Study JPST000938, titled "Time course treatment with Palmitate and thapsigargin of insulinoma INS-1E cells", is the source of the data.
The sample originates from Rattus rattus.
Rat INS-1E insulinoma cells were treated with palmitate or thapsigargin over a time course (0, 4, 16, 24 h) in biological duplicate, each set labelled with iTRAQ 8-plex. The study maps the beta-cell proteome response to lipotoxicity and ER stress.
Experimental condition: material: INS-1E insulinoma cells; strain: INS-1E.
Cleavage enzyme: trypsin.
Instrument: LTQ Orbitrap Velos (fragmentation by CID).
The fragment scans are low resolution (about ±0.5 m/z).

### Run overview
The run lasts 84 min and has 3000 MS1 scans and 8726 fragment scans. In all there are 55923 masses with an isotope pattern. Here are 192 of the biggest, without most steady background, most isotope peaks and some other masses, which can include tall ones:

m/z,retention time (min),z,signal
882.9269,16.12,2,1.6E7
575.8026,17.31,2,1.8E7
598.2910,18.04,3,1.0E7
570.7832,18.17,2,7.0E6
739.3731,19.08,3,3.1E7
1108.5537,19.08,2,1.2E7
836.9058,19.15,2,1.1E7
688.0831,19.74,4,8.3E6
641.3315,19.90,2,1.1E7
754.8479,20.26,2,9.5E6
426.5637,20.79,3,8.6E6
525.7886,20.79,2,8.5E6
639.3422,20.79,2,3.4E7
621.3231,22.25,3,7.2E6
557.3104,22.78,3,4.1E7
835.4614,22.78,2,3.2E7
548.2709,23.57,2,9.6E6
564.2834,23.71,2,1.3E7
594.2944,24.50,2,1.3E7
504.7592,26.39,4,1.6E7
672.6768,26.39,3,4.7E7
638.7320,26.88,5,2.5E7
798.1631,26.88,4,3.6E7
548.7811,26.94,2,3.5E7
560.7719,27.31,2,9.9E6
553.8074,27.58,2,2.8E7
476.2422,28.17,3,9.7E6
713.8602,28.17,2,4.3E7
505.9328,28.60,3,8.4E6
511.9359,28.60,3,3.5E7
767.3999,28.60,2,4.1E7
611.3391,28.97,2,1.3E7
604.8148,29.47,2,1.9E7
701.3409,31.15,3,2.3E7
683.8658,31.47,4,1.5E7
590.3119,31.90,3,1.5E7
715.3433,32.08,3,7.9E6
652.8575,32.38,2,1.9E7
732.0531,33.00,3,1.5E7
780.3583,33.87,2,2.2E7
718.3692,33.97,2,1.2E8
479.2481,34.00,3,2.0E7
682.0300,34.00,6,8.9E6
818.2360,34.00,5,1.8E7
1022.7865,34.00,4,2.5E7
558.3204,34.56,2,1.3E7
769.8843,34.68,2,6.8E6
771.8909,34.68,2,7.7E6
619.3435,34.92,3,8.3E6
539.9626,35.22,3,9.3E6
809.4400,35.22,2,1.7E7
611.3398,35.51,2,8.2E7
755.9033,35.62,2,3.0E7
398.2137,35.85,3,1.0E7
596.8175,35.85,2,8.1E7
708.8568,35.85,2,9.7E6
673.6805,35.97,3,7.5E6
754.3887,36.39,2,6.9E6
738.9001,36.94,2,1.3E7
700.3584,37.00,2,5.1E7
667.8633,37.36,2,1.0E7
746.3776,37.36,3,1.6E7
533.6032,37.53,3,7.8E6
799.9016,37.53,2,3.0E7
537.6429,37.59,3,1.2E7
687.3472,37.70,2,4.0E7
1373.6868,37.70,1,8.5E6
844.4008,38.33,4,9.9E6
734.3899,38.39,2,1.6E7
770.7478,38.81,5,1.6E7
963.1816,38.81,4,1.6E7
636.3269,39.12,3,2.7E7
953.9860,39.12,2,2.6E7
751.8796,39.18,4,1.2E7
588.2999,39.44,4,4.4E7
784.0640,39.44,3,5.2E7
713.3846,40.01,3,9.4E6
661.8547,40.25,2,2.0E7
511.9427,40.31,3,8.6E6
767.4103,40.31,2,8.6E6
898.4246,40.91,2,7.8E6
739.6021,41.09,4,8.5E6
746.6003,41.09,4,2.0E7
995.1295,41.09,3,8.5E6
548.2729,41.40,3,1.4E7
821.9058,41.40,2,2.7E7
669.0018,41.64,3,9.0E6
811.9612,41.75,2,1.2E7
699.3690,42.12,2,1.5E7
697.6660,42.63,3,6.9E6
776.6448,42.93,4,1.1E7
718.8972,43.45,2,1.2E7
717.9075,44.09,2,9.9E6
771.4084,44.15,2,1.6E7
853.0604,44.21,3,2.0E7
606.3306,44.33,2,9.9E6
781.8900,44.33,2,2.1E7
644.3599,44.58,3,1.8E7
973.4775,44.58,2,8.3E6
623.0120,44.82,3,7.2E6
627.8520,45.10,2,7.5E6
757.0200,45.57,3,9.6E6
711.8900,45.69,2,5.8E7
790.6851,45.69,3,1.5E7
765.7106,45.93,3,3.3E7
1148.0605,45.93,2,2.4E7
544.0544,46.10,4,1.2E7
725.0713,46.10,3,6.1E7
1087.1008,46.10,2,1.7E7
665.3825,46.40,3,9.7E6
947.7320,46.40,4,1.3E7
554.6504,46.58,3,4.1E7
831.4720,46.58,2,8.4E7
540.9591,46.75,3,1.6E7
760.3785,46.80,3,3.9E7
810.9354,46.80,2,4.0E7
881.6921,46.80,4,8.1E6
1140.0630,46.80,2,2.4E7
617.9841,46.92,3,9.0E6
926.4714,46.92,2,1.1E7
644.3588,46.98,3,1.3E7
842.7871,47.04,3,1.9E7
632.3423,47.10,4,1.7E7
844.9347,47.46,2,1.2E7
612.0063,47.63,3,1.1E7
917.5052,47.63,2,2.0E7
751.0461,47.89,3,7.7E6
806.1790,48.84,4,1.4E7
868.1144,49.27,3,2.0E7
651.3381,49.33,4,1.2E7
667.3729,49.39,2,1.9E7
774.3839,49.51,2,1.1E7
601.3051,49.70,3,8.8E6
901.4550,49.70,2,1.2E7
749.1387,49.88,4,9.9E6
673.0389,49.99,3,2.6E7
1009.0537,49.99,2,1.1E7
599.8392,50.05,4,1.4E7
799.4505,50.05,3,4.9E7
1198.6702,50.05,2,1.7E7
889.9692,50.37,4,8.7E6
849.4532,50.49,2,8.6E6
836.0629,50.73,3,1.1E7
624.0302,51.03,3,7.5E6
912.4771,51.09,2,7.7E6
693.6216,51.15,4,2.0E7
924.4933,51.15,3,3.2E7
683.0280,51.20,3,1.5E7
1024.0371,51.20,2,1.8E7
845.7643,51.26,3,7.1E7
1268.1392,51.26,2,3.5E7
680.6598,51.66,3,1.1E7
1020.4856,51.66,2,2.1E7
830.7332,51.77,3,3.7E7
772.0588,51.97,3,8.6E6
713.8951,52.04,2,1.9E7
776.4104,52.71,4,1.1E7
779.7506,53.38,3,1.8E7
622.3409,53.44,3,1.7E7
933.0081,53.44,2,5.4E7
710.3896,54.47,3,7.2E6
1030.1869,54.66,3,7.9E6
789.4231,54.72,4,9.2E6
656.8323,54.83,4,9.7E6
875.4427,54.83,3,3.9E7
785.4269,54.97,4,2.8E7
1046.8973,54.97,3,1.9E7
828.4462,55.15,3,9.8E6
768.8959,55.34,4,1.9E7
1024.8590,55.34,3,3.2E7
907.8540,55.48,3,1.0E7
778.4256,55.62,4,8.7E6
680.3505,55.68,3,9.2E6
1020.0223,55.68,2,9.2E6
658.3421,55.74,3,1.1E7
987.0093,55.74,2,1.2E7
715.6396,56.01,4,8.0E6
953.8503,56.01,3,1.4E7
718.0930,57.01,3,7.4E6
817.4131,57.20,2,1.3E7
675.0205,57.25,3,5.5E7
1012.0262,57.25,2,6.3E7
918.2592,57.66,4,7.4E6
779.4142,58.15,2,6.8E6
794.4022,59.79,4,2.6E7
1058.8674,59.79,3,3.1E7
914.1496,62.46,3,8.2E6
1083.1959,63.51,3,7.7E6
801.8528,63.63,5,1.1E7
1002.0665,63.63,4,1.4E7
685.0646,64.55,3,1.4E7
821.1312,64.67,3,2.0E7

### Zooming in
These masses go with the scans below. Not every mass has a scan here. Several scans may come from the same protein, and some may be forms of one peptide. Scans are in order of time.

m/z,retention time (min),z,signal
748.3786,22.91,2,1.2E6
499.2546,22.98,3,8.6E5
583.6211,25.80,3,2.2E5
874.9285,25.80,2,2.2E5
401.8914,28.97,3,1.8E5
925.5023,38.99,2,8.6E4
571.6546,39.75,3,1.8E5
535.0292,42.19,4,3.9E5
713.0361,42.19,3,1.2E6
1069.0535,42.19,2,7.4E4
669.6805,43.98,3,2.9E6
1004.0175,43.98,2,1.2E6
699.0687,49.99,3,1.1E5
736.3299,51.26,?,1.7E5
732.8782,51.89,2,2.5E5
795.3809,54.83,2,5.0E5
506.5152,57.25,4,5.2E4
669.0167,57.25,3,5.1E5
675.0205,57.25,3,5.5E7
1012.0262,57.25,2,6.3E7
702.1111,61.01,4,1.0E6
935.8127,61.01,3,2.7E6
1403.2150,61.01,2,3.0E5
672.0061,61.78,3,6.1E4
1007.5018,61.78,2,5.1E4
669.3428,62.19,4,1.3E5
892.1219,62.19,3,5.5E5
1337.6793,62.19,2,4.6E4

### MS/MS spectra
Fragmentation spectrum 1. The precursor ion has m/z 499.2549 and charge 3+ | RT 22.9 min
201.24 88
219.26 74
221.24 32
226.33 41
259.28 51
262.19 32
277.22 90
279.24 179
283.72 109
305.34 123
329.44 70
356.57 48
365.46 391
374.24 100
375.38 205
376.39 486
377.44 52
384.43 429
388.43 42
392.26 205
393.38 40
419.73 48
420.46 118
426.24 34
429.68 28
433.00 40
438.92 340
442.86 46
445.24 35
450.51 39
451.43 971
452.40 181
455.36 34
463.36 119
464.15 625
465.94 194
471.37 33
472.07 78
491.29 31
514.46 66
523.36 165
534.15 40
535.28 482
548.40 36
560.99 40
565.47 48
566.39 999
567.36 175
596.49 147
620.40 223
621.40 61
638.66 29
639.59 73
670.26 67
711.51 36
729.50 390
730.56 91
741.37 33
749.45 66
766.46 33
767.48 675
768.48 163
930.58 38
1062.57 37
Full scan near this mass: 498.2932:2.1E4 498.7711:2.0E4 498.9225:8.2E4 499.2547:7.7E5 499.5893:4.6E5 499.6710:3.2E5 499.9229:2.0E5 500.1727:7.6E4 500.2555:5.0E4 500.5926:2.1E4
Assignment: [+304.2054]-ADEM[+15.9949]YDK[+304.2054], 99%
Ion assignments:
| m/z | ion |
|---|---|
| 226.33 | y1(2+) |
| 283.72 | y2(2+) |
| 365.46 | y3(2+) |
| 375.38 | b4-H2O(2+) |
| 376.39 | b1 |
| 377.44 | b1 isotope |
| 384.43 | b4(2+) |
| 438.92 | y4(2+) |
| 451.43 | y1 |
| 452.40 | y1 isotope |
| 463.36 | a2 |
| 465.94 | b5(2+) |
| 491.29 | b2 |
| 523.36 | b6(2+) |
| 548.40 | y2-H2O |
| 560.99 | y6(2+) |
| 566.39 | y2 |
| 567.36 | y2 isotope |
| 620.40 | b3 |
| 621.40 | b3 isotope |
| 711.51 | y3-H2O |
| 729.50 | y3 |
| 730.56 | y3 isotope |
| 749.45 | b4-H2O |
| 767.48 | b4 |
| 768.48 | b4 isotope |
| 930.58 | b5 |

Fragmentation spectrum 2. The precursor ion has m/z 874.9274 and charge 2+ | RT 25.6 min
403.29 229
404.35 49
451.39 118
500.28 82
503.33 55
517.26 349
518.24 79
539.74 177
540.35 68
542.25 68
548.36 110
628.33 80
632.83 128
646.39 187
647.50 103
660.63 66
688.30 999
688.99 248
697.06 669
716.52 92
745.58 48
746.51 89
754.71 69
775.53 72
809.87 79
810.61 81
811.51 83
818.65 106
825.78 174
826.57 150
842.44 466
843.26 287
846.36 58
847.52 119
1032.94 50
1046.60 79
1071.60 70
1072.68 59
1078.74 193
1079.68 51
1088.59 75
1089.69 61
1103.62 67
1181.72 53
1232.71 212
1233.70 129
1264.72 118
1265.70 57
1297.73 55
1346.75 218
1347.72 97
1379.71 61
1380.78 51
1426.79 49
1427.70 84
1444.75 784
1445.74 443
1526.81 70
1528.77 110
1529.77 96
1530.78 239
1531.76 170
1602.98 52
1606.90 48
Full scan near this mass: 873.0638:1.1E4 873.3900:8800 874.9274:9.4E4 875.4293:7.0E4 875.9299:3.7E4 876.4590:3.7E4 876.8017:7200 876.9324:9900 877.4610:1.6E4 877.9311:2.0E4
Assignment: [+42.0106]-AQDQGEK[+304.2054]ENPMR, 99%
Ion assignments:
| m/z | ion |
|---|---|
| 403.29 | y3 |
| 404.35 | y3 isotope |
| 500.28 | y4-NH3 |
| 517.26 | y4 |
| 518.24 | y4 isotope |
| 539.74 | y6(2+) |
| 542.25 | b5 |
| 628.33 | y5-H2O |
| 632.83 | y8(2+) |
| 646.39 | y5 |
| 647.50 | y5 isotope |
| 697.06 | y9(2+) |
| 745.58 | y10-H2O(2+) |
| 754.71 | y10(2+) |
| 818.65 | y11(2+) |
| 1078.74 | y6 |
| 1079.68 | y6 isotope |
| 1103.62 | b7 |
| 1232.71 | b8 |
| 1233.70 | b8 isotope |
| 1264.72 | y8 |
| 1265.70 | y8 isotope |
| 1346.75 | b9 |
| 1347.72 | b9 isotope |
| 1426.79 | b10-NH3 |

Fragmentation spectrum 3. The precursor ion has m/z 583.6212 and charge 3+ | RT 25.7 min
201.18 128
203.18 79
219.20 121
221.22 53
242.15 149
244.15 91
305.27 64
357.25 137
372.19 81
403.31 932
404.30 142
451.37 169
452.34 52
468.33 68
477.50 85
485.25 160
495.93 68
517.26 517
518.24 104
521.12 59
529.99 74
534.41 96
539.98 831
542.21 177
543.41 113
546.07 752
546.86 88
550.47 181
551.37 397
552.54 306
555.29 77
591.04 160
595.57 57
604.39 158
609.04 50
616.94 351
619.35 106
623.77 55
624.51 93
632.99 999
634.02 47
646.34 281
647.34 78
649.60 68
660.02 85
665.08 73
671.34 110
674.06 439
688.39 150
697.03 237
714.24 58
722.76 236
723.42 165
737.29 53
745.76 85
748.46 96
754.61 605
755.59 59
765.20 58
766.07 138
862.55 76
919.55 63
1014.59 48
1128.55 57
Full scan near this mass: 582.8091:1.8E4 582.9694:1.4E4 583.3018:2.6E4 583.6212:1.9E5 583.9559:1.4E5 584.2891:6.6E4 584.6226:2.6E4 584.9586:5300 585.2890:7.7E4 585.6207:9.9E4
Same neutral mass as scan 2, at another charge and at about the same time. Shared peaks include that scan's b5, y3, y4, y5, y6(2+), y8(2+), y9(2+) and y10(2+).
Assignment: [+42.0106]-AQDQGEK[+304.2054]ENPMR, 99%
Ion assignments:
| m/z | ion |
|---|---|
| 242.15 | b2 |
| 357.25 | b3 |
| 403.31 | y3 |
| 404.30 | y3 isotope |
| 485.25 | b4 |
| 517.26 | y4 |
| 518.24 | y4 isotope |
| 539.98 | y6(2+) |
| 542.21 | b5 |
| 546.07 | y11(3+) |
| 604.39 | y7(2+) |
| 616.94 | b8(2+) |
| 632.99 | y8(2+) |
| 646.34 | y5 |
| 647.34 | y5 isotope |
| 671.34 | b6 |
| 674.06 | b9(2+) |
| 697.03 | y9(2+) |
| 722.76 | b10(2+) |
| 754.61 | y10(2+) |

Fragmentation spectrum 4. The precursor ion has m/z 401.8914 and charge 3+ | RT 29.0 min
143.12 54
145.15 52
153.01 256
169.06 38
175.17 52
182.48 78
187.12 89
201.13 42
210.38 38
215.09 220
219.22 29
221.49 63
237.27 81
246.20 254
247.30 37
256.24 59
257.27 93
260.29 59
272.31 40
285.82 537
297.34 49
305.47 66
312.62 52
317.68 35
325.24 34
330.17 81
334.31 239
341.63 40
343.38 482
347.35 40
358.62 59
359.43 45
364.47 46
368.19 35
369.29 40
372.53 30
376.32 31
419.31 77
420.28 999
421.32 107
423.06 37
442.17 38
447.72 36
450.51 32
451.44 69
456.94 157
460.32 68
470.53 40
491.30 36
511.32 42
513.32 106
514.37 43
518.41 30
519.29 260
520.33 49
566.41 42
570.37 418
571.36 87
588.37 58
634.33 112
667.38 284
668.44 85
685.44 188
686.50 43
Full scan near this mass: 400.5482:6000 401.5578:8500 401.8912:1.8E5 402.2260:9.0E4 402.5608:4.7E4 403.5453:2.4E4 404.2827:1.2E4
Assignment: [+304.2054]-TLDPNSPR, 50%; alternatively [+304.2054]-DVDGAT[-18.0106]LAR, 20%
The evidence is split between these peptides.
Ion assignments for the leading candidate:
| m/z | ion |
|---|---|
| 175.17 | y1 |
| 237.27 | y4(2+) |
| 272.31 | y2 |
| 285.82 | y5(2+) |
| 334.31 | y6-H2O(2+) |
| 343.38 | y6(2+) |
| 519.29 | b2 |
| 520.33 | b2 isotope |
| 570.37 | y5 |
| 571.36 | y5 isotope |
| 634.33 | b3 |
| 667.38 | y6-H2O |
| 668.44 | y6-H2O isotope |
| 685.44 | y6 |
| 686.50 | y6 isotope |

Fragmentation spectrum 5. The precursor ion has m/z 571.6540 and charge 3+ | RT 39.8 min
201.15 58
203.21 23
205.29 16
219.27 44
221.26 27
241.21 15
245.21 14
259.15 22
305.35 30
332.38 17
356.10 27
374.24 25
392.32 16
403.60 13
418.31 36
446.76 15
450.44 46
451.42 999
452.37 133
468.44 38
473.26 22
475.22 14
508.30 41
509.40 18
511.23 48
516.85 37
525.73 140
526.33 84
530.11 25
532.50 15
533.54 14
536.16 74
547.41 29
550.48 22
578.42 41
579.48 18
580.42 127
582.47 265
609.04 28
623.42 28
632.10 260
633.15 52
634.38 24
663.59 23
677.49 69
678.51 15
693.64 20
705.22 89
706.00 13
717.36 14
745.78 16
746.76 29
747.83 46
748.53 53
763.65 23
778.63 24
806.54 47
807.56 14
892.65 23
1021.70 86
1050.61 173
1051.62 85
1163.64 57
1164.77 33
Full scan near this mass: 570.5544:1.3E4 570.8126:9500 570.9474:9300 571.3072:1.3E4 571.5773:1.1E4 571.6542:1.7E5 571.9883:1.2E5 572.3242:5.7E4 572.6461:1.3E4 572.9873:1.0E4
Assignment: [+304.2054]-SGEVEEDLVK[+304.2054], 99%
Ion assignments:
| m/z | ion |
|---|---|
| 392.32 | b1 |
| 451.42 | y1 |
| 452.37 | y1 isotope |
| 468.44 | b6(2+) |
| 516.85 | b7-H2O(2+) |
| 525.73 | b7(2+) |
| 578.42 | b3 |
| 579.48 | b3 isotope |
| 582.47 | b8(2+) |
| 632.10 | b9(2+) |
| 663.59 | y3 |
| 677.49 | b4 |
| 678.51 | b4 isotope |
| 778.63 | y4 |
| 806.54 | b5 |
| 807.56 | b5 isotope |
| 1050.61 | b7 |
| 1051.62 | b7 isotope |
| 1163.64 | b8 |
| 1164.77 | b8 isotope |

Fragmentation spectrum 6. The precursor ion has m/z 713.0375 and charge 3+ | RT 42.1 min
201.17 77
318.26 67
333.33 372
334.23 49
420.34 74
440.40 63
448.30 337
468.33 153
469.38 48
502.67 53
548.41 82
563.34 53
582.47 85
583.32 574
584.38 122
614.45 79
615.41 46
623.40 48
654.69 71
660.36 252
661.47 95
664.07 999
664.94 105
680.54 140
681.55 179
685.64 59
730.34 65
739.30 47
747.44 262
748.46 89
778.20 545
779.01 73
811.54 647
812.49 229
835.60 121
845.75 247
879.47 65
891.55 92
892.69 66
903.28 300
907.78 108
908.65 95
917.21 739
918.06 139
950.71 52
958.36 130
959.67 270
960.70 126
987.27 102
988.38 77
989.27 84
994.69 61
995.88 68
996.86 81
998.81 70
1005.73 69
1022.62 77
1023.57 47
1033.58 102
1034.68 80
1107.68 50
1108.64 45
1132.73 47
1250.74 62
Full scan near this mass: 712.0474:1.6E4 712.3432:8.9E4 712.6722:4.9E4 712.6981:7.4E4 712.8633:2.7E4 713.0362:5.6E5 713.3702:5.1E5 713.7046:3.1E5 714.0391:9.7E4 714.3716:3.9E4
Assignment: [+304.2054]-YDLDFK[+304.2054]SPDDASR, 99%
Ion assignments:
| m/z | ion |
|---|---|
| 333.33 | y3 |
| 440.40 | a1 |
| 448.30 | y4 |
| 468.33 | b1 |
| 469.38 | b1 isotope |
| 563.34 | y5 |
| 583.32 | b2 |
| 584.38 | b2 isotope |
| 660.36 | y6 |
| 661.47 | y6 isotope |
| 664.07 | y9(2+) |
| 747.44 | y7 |
| 748.46 | y7 isotope |
| 778.20 | y11(2+) |
| 811.54 | b4 |
| 812.49 | b4 isotope |
| 835.60 | y12(2+) |
| 845.75 | b9(2+) |
| 903.28 | b10(2+) |

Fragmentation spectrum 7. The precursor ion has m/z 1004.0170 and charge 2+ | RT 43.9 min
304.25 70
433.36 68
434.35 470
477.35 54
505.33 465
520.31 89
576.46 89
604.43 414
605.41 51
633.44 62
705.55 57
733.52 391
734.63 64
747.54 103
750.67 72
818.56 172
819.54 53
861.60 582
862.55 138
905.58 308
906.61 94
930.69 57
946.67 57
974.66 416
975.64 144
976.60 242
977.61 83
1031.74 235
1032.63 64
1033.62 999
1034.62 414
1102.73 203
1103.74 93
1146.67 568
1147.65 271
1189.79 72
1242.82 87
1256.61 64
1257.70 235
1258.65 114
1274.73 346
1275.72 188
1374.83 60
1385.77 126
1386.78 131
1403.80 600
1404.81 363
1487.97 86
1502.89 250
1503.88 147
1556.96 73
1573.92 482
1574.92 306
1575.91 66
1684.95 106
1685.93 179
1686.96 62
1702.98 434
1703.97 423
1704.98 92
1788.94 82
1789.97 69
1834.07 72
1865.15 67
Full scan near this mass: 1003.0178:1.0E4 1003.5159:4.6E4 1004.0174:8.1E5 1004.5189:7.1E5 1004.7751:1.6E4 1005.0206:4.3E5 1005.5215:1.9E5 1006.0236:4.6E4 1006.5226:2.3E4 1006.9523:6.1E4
Assignment: [+304.2054]-EAVEQLGASANLSEER, 99%
Ion assignments:
| m/z | ion |
|---|---|
| 304.25 | y2 |
| 433.36 | y3 |
| 434.35 | b1 |
| 477.35 | a2 |
| 505.33 | b2 |
| 520.31 | y4 |
| 576.46 | a3 |
| 604.43 | b3 |
| 605.41 | b3 isotope |
| 633.44 | y5 |
| 705.55 | a4 |
| 733.52 | b4 |
| 734.63 | b4 isotope |
| 747.54 | y6 |
| 818.56 | y7 |
| 819.54 | y7 isotope |
| 861.60 | b5 |
| 862.55 | b5 isotope |
| 905.58 | y8 |
| 906.61 | y8 isotope |
| 946.67 | a6 |
| 974.66 | b6 |
| 975.64 | b6 isotope |
| 976.60 | y9 |
| 977.61 | y9 isotope |
| 1031.74 | b7 |
| 1032.63 | b7 isotope |
| 1033.62 | y10 |
| 1034.62 | y10 isotope |
| 1102.73 | b8 |
| 1103.74 | b8 isotope |
| 1146.67 | y11 |
| 1147.65 | y11 isotope |
| 1189.79 | b9 |
| 1242.82 | b10-H2O |
| 1256.61 | y12-H2O |
| 1257.70 | y12-NH3 |
| 1258.65 | y12-NH3 isotope |
| 1274.73 | y12 |
| 1275.72 | y12 isotope |
| 1374.83 | b11 |
| 1385.77 | y13-H2O |
| 1386.78 | y13-NH3 |
| 1403.80 | y13 |
| 1404.81 | y13 isotope |
| 1487.97 | b12 |
| 1502.89 | y14 |
| 1503.88 | y14 isotope |
| 1573.92 | y15 |
| 1685.93 | b14-H2O |

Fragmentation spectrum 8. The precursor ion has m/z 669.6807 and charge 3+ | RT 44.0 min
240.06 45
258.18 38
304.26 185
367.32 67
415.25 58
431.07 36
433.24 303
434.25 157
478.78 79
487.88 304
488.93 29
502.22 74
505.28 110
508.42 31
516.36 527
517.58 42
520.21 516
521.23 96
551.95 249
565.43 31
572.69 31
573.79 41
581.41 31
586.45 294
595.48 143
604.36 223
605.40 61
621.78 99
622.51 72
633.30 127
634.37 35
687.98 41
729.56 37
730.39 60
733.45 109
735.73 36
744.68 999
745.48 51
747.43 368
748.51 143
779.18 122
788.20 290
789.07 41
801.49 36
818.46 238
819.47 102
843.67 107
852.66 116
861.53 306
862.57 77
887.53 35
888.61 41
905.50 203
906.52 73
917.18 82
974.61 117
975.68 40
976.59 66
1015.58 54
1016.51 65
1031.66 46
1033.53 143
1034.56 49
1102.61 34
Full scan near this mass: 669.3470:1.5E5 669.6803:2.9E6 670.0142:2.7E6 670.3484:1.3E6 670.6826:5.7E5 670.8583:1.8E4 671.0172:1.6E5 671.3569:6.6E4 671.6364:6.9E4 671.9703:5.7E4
Same neutral mass as scan 7, in a different charge state and at about the same time. Shared peaks include that scan's y3, y4, y5, y6, y7, y8, y9 and y10.
Assignment: [+304.2054]-EAVEQLGASANLSEER, 99%
Ion assignments:
| m/z | ion |
|---|---|
| 304.26 | y2 |
| 415.25 | y3-H2O |
| 433.24 | y3 |
| 487.88 | b6(2+) |
| 502.22 | y4-H2O |
| 505.28 | b2 |
| 516.36 | b7(2+) |
| 520.21 | y4 |
| 521.23 | y4 isotope |
| 551.95 | b8(2+) |
| 573.79 | y11(2+) |
| 586.45 | b9-H2O(2+) or b3-H2O |
| 595.48 | b9(2+) |
| 604.36 | b3 |
| 605.40 | b3 isotope |
| 621.78 | b10-H2O(2+) |
| 633.30 | y5 |
| 634.37 | y5 isotope |
| 687.98 | b11(2+) |
| 730.39 | y6-NH3 |
| 733.45 | b4 |
| 744.68 | b12(2+) |
| 747.43 | y6 |
| 748.51 | y6 isotope |
| 779.18 | b13-H2O(2+) or y15-NH3(2+) |
| 788.20 | b13(2+) |
| 801.49 | y7-NH3 |
| 818.46 | y7 |
| 819.47 | y7 isotope |
| 843.67 | b14-H2O(2+) |
| 852.66 | b14(2+) |
| 861.53 | b5 |
| 862.57 | b5 isotope |
| 905.50 | y8 |
| 906.52 | y8 isotope |
| 917.18 | b15(2+) |
| 974.61 | b6 |
| 975.68 | b6 isotope |
| 976.59 | y9 |
| 1016.51 | y10-NH3 |
| 1031.66 | b7 |
| 1033.53 | y10 |
| 1034.56 | y10 isotope |
| 1102.61 | b8 |

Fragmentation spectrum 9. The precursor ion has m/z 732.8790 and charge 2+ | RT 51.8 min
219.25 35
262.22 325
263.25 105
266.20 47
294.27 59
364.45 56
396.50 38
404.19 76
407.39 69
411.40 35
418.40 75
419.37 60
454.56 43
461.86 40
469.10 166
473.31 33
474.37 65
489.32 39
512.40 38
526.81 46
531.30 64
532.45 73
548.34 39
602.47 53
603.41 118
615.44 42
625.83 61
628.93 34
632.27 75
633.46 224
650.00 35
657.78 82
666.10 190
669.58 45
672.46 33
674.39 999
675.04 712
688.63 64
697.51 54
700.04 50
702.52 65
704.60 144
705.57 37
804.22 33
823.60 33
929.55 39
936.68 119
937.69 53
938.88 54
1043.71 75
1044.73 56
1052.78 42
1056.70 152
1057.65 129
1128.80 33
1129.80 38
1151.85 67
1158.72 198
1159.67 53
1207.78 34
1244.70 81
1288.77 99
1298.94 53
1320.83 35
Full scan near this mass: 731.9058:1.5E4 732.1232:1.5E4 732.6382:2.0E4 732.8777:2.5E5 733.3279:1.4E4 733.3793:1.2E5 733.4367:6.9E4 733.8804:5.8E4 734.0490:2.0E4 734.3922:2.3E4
Assignment: no peptide assigned

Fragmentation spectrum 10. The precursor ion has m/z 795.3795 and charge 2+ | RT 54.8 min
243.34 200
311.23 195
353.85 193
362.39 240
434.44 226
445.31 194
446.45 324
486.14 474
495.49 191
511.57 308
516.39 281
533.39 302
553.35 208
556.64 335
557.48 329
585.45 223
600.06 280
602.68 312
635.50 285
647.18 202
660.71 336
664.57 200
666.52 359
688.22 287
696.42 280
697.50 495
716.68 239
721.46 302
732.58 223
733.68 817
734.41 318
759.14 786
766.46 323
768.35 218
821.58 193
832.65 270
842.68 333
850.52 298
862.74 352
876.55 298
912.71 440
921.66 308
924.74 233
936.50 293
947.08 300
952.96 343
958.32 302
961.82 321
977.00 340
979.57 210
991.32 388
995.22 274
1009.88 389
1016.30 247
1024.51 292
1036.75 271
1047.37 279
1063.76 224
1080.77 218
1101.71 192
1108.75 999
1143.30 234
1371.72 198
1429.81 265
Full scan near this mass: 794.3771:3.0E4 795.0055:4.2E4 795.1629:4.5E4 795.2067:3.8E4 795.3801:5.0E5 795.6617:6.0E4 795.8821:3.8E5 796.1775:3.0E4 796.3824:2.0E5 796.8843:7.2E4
Assignment: none found

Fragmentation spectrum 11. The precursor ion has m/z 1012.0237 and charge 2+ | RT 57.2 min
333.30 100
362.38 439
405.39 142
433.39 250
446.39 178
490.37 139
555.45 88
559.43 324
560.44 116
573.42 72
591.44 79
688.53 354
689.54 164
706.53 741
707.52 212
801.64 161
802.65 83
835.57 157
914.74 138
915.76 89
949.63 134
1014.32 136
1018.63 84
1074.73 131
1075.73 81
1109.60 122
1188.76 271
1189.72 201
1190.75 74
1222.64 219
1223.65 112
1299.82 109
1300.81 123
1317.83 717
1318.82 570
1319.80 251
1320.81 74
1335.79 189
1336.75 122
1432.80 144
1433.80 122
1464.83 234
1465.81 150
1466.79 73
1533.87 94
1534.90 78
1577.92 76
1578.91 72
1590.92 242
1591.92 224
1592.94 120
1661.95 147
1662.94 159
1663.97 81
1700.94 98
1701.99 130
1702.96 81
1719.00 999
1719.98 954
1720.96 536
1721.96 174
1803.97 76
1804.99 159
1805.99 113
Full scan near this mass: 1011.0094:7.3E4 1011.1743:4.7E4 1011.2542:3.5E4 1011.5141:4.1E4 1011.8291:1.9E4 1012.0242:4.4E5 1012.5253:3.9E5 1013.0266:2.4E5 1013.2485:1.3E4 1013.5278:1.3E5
Assignment: [+304.2054]-GAGTDENC[+57.0215]LIEILASR, 99%
Ion assignments:
| m/z | ion |
|---|---|
| 333.30 | y3 |
| 362.38 | b1 |
| 405.39 | a2 |
| 433.39 | b2 |
| 446.39 | y4 |
| 490.37 | b3 |
| 559.43 | y5 |
| 560.44 | y5 isotope |
| 573.42 | b4-H2O |
| 591.44 | b4 |
| 688.53 | y6 |
| 689.54 | y6 isotope |
| 706.53 | b5 |
| 707.52 | b5 isotope |
| 801.64 | y7 |
| 802.65 | y7 isotope |
| 835.57 | b6 |
| 914.74 | y8 |
| 915.76 | y8 isotope |
| 949.63 | b7 |
| 1074.73 | y9 |
| 1075.73 | y9 isotope |
| 1109.60 | b8 |
| 1188.76 | y10 |
| 1189.72 | y10 isotope |
| 1222.64 | b9 |
| 1223.65 | b9 isotope |
| 1299.82 | y11-H2O |
| 1300.81 | y11-NH3 |
| 1317.83 | y11 |
| 1318.82 | y11 isotope |
| 1335.79 | b10 |
| 1336.75 | b10 isotope |
| 1432.80 | y12 |
| 1433.80 | y12 isotope |
| 1464.83 | b11 |
| 1465.81 | b11 isotope |
| 1533.87 | y13 |
| 1534.90 | y13 isotope |
| 1577.92 | b12 |
| 1578.91 | b12 isotope |
| 1590.92 | y14 |
| 1591.92 | y14 isotope |
| 1661.95 | y15 |
| 1662.94 | y15 isotope |

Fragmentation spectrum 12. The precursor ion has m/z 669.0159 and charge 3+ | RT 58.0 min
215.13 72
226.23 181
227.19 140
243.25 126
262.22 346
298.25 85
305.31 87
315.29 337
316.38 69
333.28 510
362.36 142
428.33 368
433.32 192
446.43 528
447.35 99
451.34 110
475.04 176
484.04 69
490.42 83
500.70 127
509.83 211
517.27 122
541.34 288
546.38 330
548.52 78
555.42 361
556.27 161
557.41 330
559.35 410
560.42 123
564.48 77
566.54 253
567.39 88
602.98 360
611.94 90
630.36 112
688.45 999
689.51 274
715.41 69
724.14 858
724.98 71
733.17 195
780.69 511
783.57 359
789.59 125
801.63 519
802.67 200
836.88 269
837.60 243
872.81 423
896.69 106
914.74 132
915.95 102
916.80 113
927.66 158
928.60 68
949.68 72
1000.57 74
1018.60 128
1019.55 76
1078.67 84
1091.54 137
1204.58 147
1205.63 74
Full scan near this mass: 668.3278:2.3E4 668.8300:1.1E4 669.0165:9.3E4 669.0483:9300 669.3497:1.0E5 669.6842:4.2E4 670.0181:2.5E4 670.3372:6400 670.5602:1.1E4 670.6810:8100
Compared with scan 11, the neutral mass is about 18.01 Da lighter. Shared peaks include that scan's b1, b2, b3, y3, y4, y5, y7 and y8. Shifted by that mass: scan 11's b8 to 1091.54, b9 to 1204.58.
Assignment: [+304.2054]-GAGT[-18.0106]DENC[+57.0215]LIEILASR, 65%; alternatively [+304.2054]-GAGTD[-18.0106]ENC[+57.0215]LIEILASR, 15%; alternatively [+304.2054]-GAGTDE[-18.0106]NC[+57.0215]LIEILASR, 10%
Same sequence; the site is what is uncertain.
Ion assignments for the leading candidate:
| m/z | ion |
|---|---|
| 262.22 | y2 |
| 315.29 | y3-H2O |
| 333.28 | y3 |
| 362.36 | b1 |
| 428.33 | y4-H2O |
| 433.32 | b2 |
| 446.43 | y4 |
| 447.35 | y4 isotope |
| 490.42 | b3 |
| 541.34 | y5-H2O |
| 546.38 | b8(2+) |
| 555.42 | b4-H2O |
| 556.27 | b4-H2O isotope |
| 559.35 | y5 |
| 560.42 | y5 isotope |
| 602.98 | b9(2+) |
| 688.45 | y6 or b5 |
| 724.14 | b11(2+) |
| 780.69 | b12(2+) |
| 783.57 | y7-H2O |
| 801.63 | y7 |
| 802.67 | y7 isotope |
| 836.88 | b13(2+) |
| 872.81 | b14(2+) |
| 914.74 | y8 |
| 1091.54 | b8 |
| 1204.58 | b9 |
| 1205.63 | b9 isotope |

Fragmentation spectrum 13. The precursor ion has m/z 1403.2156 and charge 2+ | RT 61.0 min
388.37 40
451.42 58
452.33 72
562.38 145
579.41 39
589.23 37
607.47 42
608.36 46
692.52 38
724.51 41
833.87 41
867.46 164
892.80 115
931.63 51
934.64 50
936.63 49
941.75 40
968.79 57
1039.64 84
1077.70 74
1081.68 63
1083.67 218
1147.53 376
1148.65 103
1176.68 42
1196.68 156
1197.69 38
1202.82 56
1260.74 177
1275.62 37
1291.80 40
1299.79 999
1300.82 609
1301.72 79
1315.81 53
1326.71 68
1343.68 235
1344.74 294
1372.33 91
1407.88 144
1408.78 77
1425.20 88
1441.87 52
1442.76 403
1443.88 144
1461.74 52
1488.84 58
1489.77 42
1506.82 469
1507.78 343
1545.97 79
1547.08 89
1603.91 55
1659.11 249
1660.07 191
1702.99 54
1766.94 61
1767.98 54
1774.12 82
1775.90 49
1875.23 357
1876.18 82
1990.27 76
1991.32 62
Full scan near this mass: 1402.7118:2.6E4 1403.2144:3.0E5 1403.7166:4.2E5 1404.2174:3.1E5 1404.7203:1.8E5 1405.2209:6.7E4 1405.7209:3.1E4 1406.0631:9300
Assignment: [+304.2054]-M[+15.9949]SNYDTDLFVPYFEAIQK[+304.2054], 99%
Ion assignments:
| m/z | ion |
|---|---|
| 451.42 | y1 |
| 452.33 | b1 |
| 562.38 | y2-NH3 |
| 579.41 | y2 |
| 692.52 | y3 |
| 892.80 | y5 |
| 931.63 | b5 |
| 1039.64 | y6 |
| 1147.53 | b7 |
| 1148.65 | b7 isotope |
| 1202.82 | y7 |
| 1260.74 | b8 |
| 1299.79 | y8 |
| 1300.82 | y8 isotope |
| 1407.88 | b9 |
| 1408.78 | b9 isotope |
| 1488.84 | b10-H2O |
| 1506.82 | b10 |
| 1507.78 | b10 isotope |
| 1545.97 | y10 |
| 1547.08 | y10 isotope |
| 1603.91 | b11 |
| 1659.11 | y11 |
| 1660.07 | y11 isotope |
| 1766.94 | b12 |
| 1767.98 | b12 isotope |
| 1774.12 | y12 |
| 1875.23 | y13 |
| 1876.18 | y13 isotope |
| 1990.27 | y14 |
| 1991.32 | y14 isotope |

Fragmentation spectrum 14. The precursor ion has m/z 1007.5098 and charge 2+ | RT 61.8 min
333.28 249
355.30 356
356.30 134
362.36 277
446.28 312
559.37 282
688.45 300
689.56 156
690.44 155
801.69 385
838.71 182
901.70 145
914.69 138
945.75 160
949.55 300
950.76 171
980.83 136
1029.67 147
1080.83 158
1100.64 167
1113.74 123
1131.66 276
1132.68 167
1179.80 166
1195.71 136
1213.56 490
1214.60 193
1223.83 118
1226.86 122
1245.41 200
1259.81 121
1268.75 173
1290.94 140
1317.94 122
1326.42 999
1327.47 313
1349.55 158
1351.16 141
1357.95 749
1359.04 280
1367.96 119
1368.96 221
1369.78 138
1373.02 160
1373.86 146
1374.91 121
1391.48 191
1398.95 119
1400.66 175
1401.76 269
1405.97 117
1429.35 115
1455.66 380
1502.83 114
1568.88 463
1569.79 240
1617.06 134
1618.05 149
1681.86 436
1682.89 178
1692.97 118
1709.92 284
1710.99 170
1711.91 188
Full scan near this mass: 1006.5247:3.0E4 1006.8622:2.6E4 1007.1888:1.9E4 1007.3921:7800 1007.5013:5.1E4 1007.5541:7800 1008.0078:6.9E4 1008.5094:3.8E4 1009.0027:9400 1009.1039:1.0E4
Compared with scan 11, the neutral mass is about 9.03 Da lighter. Shared peaks include that scan's b1, b7, y3, y4, y5, y6, y7 and y8. Moved by the same mass: that scan's b9 to 1213.56, b11 to 1455.66, b12 to 1568.88.
Assignment: [+304.2054]-GAGTDENC[+47.9847]LIEILASR, 90%
Ion assignments:
| m/z | ion |
|---|---|
| 333.28 | y3 |
| 362.36 | b1 |
| 446.28 | y4 |
| 559.37 | y5 |
| 688.45 | y6 |
| 689.56 | y6 isotope |
| 801.69 | y7 |
| 914.69 | y8 |
| 949.55 | b7 |
| 1213.56 | b9 |
| 1214.60 | b9 isotope |
| 1455.66 | b11 |
| 1568.88 | b12 |
| 1569.79 | b12 isotope |
| 1681.86 | b13 |
| 1682.89 | b13 isotope |

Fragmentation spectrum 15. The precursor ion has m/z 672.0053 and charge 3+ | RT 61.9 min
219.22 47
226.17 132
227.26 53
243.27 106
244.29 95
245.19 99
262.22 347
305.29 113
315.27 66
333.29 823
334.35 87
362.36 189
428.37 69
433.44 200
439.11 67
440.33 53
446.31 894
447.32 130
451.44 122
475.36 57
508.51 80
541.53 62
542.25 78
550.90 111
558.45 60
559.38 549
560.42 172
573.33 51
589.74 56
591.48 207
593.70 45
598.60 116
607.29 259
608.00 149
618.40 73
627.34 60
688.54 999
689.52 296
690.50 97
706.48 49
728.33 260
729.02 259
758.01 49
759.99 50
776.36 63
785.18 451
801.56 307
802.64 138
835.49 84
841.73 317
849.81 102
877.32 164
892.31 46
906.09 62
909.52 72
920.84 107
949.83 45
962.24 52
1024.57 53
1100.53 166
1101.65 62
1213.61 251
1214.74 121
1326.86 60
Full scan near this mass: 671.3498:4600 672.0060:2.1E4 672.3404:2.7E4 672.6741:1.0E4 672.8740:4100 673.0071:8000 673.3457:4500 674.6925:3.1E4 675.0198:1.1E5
Same neutral mass as scan 14, in a different charge state and at about the same time. The peaks in common include that scan's b1, b9, y3, y4, y5, y6 and y7.
Assignment: [+304.2054]-GAGTDENC[+47.9847]LIEILASR, 90%
Ion assignments:
| m/z | ion |
|---|---|
| 245.19 | y2-NH3 |
| 262.22 | y2 |
| 315.27 | y3-H2O |
| 333.29 | y3 |
| 362.36 | b1 |
| 428.37 | y4-H2O |
| 433.44 | b2 |
| 446.31 | y4 |
| 447.32 | y4 isotope |
| 550.90 | b8(2+) |
| 559.38 | y5 |
| 560.42 | y5 isotope |
| 573.33 | b4-H2O |
| 591.48 | b4 |
| 598.60 | b9-H2O(2+) |
| 607.29 | b9(2+) |
| 688.54 | y6 |
| 689.52 | y6 isotope |
| 706.48 | b5 |
| 728.33 | b11(2+) |
| 785.18 | b12(2+) |
| 801.56 | y7 |
| 802.64 | y7 isotope |
| 835.49 | b6 |
| 841.73 | b13(2+) |
| 877.32 | b14(2+) |
| 920.84 | b15(2+) |
| 1100.53 | b8 |
| 1101.65 | b8 isotope |
| 1213.61 | b9 |
| 1214.74 | b9 isotope |

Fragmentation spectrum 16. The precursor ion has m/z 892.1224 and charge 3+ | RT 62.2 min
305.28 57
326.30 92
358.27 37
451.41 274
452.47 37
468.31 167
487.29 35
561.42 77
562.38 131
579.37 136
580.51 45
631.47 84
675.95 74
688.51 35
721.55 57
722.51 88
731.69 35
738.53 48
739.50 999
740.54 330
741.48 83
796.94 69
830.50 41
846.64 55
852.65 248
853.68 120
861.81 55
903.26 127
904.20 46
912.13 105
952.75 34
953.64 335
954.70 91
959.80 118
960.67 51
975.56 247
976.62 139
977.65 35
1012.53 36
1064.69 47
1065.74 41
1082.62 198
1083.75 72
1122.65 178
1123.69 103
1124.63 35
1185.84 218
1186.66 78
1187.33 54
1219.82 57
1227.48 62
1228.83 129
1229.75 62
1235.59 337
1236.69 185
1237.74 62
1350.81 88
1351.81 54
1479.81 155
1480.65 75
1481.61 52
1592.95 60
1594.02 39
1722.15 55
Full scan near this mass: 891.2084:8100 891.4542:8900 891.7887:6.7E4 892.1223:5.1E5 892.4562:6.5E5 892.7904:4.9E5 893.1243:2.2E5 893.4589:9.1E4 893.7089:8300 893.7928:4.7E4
Assignment: [+304.2054]-YYGGTEFIDELETLC[+57.0215]QK[+304.2054], 99%
Ion assignments:
| m/z | ion |
|---|---|
| 451.41 | y1 |
| 452.47 | y1 isotope |
| 468.31 | b1 |
| 561.42 | y2-H2O |
| 579.37 | y2 |
| 580.51 | y2 isotope |
| 631.47 | b2 |
| 675.95 | b9(2+) |
| 688.51 | b3 |
| 721.55 | y3-H2O |
| 722.51 | y3-NH3 |
| 739.50 | y3 |
| 796.94 | b11(2+) |
| 846.64 | b5 |
| 852.65 | y4 |
| 853.68 | y4 isotope |
| 903.26 | b13-H2O(2+) |
| 912.13 | b13(2+) |
| 953.64 | y5 |
| 954.70 | y5 isotope |
| 959.80 | b14-H2O(2+) |
| 975.56 | b6 |
| 976.62 | b6 isotope |
| 1064.69 | y6-H2O |
| 1082.62 | y6 |
| 1083.75 | y6 isotope |
| 1122.65 | b7 |
| 1123.69 | b7 isotope |
| 1235.59 | b8 |
| 1236.69 | b8 isotope |
| 1350.81 | b9 |
| 1351.81 | b9 isotope |
| 1479.81 | b10 |
| 1480.65 | b10 isotope |
| 1592.95 | b11 |
| 1594.02 | b11 isotope |

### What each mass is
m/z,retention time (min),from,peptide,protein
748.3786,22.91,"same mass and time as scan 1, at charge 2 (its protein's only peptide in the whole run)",[+304.2054]-ADEM[+15.9949]YDK[+304.2054],Tomm70 (rests on one peptide)
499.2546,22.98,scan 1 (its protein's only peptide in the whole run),[+304.2054]-ADEM[+15.9949]YDK[+304.2054],Tomm70 (rests on one peptide)
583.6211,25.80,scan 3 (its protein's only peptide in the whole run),[+42.0106]-AQDQGEK[+304.2054]ENPMR,Rpl11 (rests on one peptide)
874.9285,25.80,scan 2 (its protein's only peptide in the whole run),[+42.0106]-AQDQGEK[+304.2054]ENPMR,Rpl11 (rests on one peptide)
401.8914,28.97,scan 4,[+304.2054]-TLDPNSPR (uncertain),-
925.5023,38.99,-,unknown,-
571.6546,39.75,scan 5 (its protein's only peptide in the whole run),[+304.2054]-SGEVEEDLVK[+304.2054],Kif20b (rests on one peptide)
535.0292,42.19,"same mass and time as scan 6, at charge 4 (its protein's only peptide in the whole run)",[+304.2054]-YDLDFK[+304.2054]SPDDASR,Eno1 (rests on one peptide)
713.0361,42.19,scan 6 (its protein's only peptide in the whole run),[+304.2054]-YDLDFK[+304.2054]SPDDASR,Eno1 (rests on one peptide)
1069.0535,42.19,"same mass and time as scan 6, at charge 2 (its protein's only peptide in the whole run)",[+304.2054]-YDLDFK[+304.2054]SPDDASR,Eno1 (rests on one peptide)
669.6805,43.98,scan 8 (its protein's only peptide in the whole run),[+304.2054]-EAVEQLGASANLSEER,Commd5 (rests on one peptide)
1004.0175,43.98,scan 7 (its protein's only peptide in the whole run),[+304.2054]-EAVEQLGASANLSEER,Commd5 (rests on one peptide)
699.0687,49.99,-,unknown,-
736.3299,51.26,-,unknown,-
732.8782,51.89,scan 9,unknown,-
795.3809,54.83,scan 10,unknown,-
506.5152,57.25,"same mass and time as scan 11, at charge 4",[+304.2054]-GAGTDENC[+57.0215]LIEILASR,Anxa10
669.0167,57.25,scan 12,[+304.2054]-GAGT[-18.0106]DENC[+57.0215]LIEILASR (site uncertain),Anxa10
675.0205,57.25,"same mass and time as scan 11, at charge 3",[+304.2054]-GAGTDENC[+57.0215]LIEILASR,Anxa10
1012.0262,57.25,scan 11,[+304.2054]-GAGTDENC[+57.0215]LIEILASR,Anxa10
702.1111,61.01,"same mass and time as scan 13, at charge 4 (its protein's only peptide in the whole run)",[+304.2054]-M[+15.9949]SNYDTDLFVPYFEAIQK[+304.2054],Aars1 (rests on one peptide)
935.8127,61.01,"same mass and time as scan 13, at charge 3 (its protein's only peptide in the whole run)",[+304.2054]-M[+15.9949]SNYDTDLFVPYFEAIQK[+304.2054],Aars1 (rests on one peptide)
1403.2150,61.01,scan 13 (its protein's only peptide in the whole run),[+304.2054]-M[+15.9949]SNYDTDLFVPYFEAIQK[+304.2054],Aars1 (rests on one peptide)
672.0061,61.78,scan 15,[+304.2054]-GAGTDENC[+47.9847]LIEILASR,Anxa10
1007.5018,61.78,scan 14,[+304.2054]-GAGTDENC[+47.9847]LIEILASR,Anxa10
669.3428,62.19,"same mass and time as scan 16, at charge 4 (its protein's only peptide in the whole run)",[+304.2054]-YYGGTEFIDELETLC[+57.0215]QK[+304.2054],Shmt1 (rests on one peptide)
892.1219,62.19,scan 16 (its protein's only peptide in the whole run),[+304.2054]-YYGGTEFIDELETLC[+57.0215]QK[+304.2054],Shmt1 (rests on one peptide)
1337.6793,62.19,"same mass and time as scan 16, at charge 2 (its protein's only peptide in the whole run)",[+304.2054]-YYGGTEFIDELETLC[+57.0215]QK[+304.2054],Shmt1 (rests on one peptide)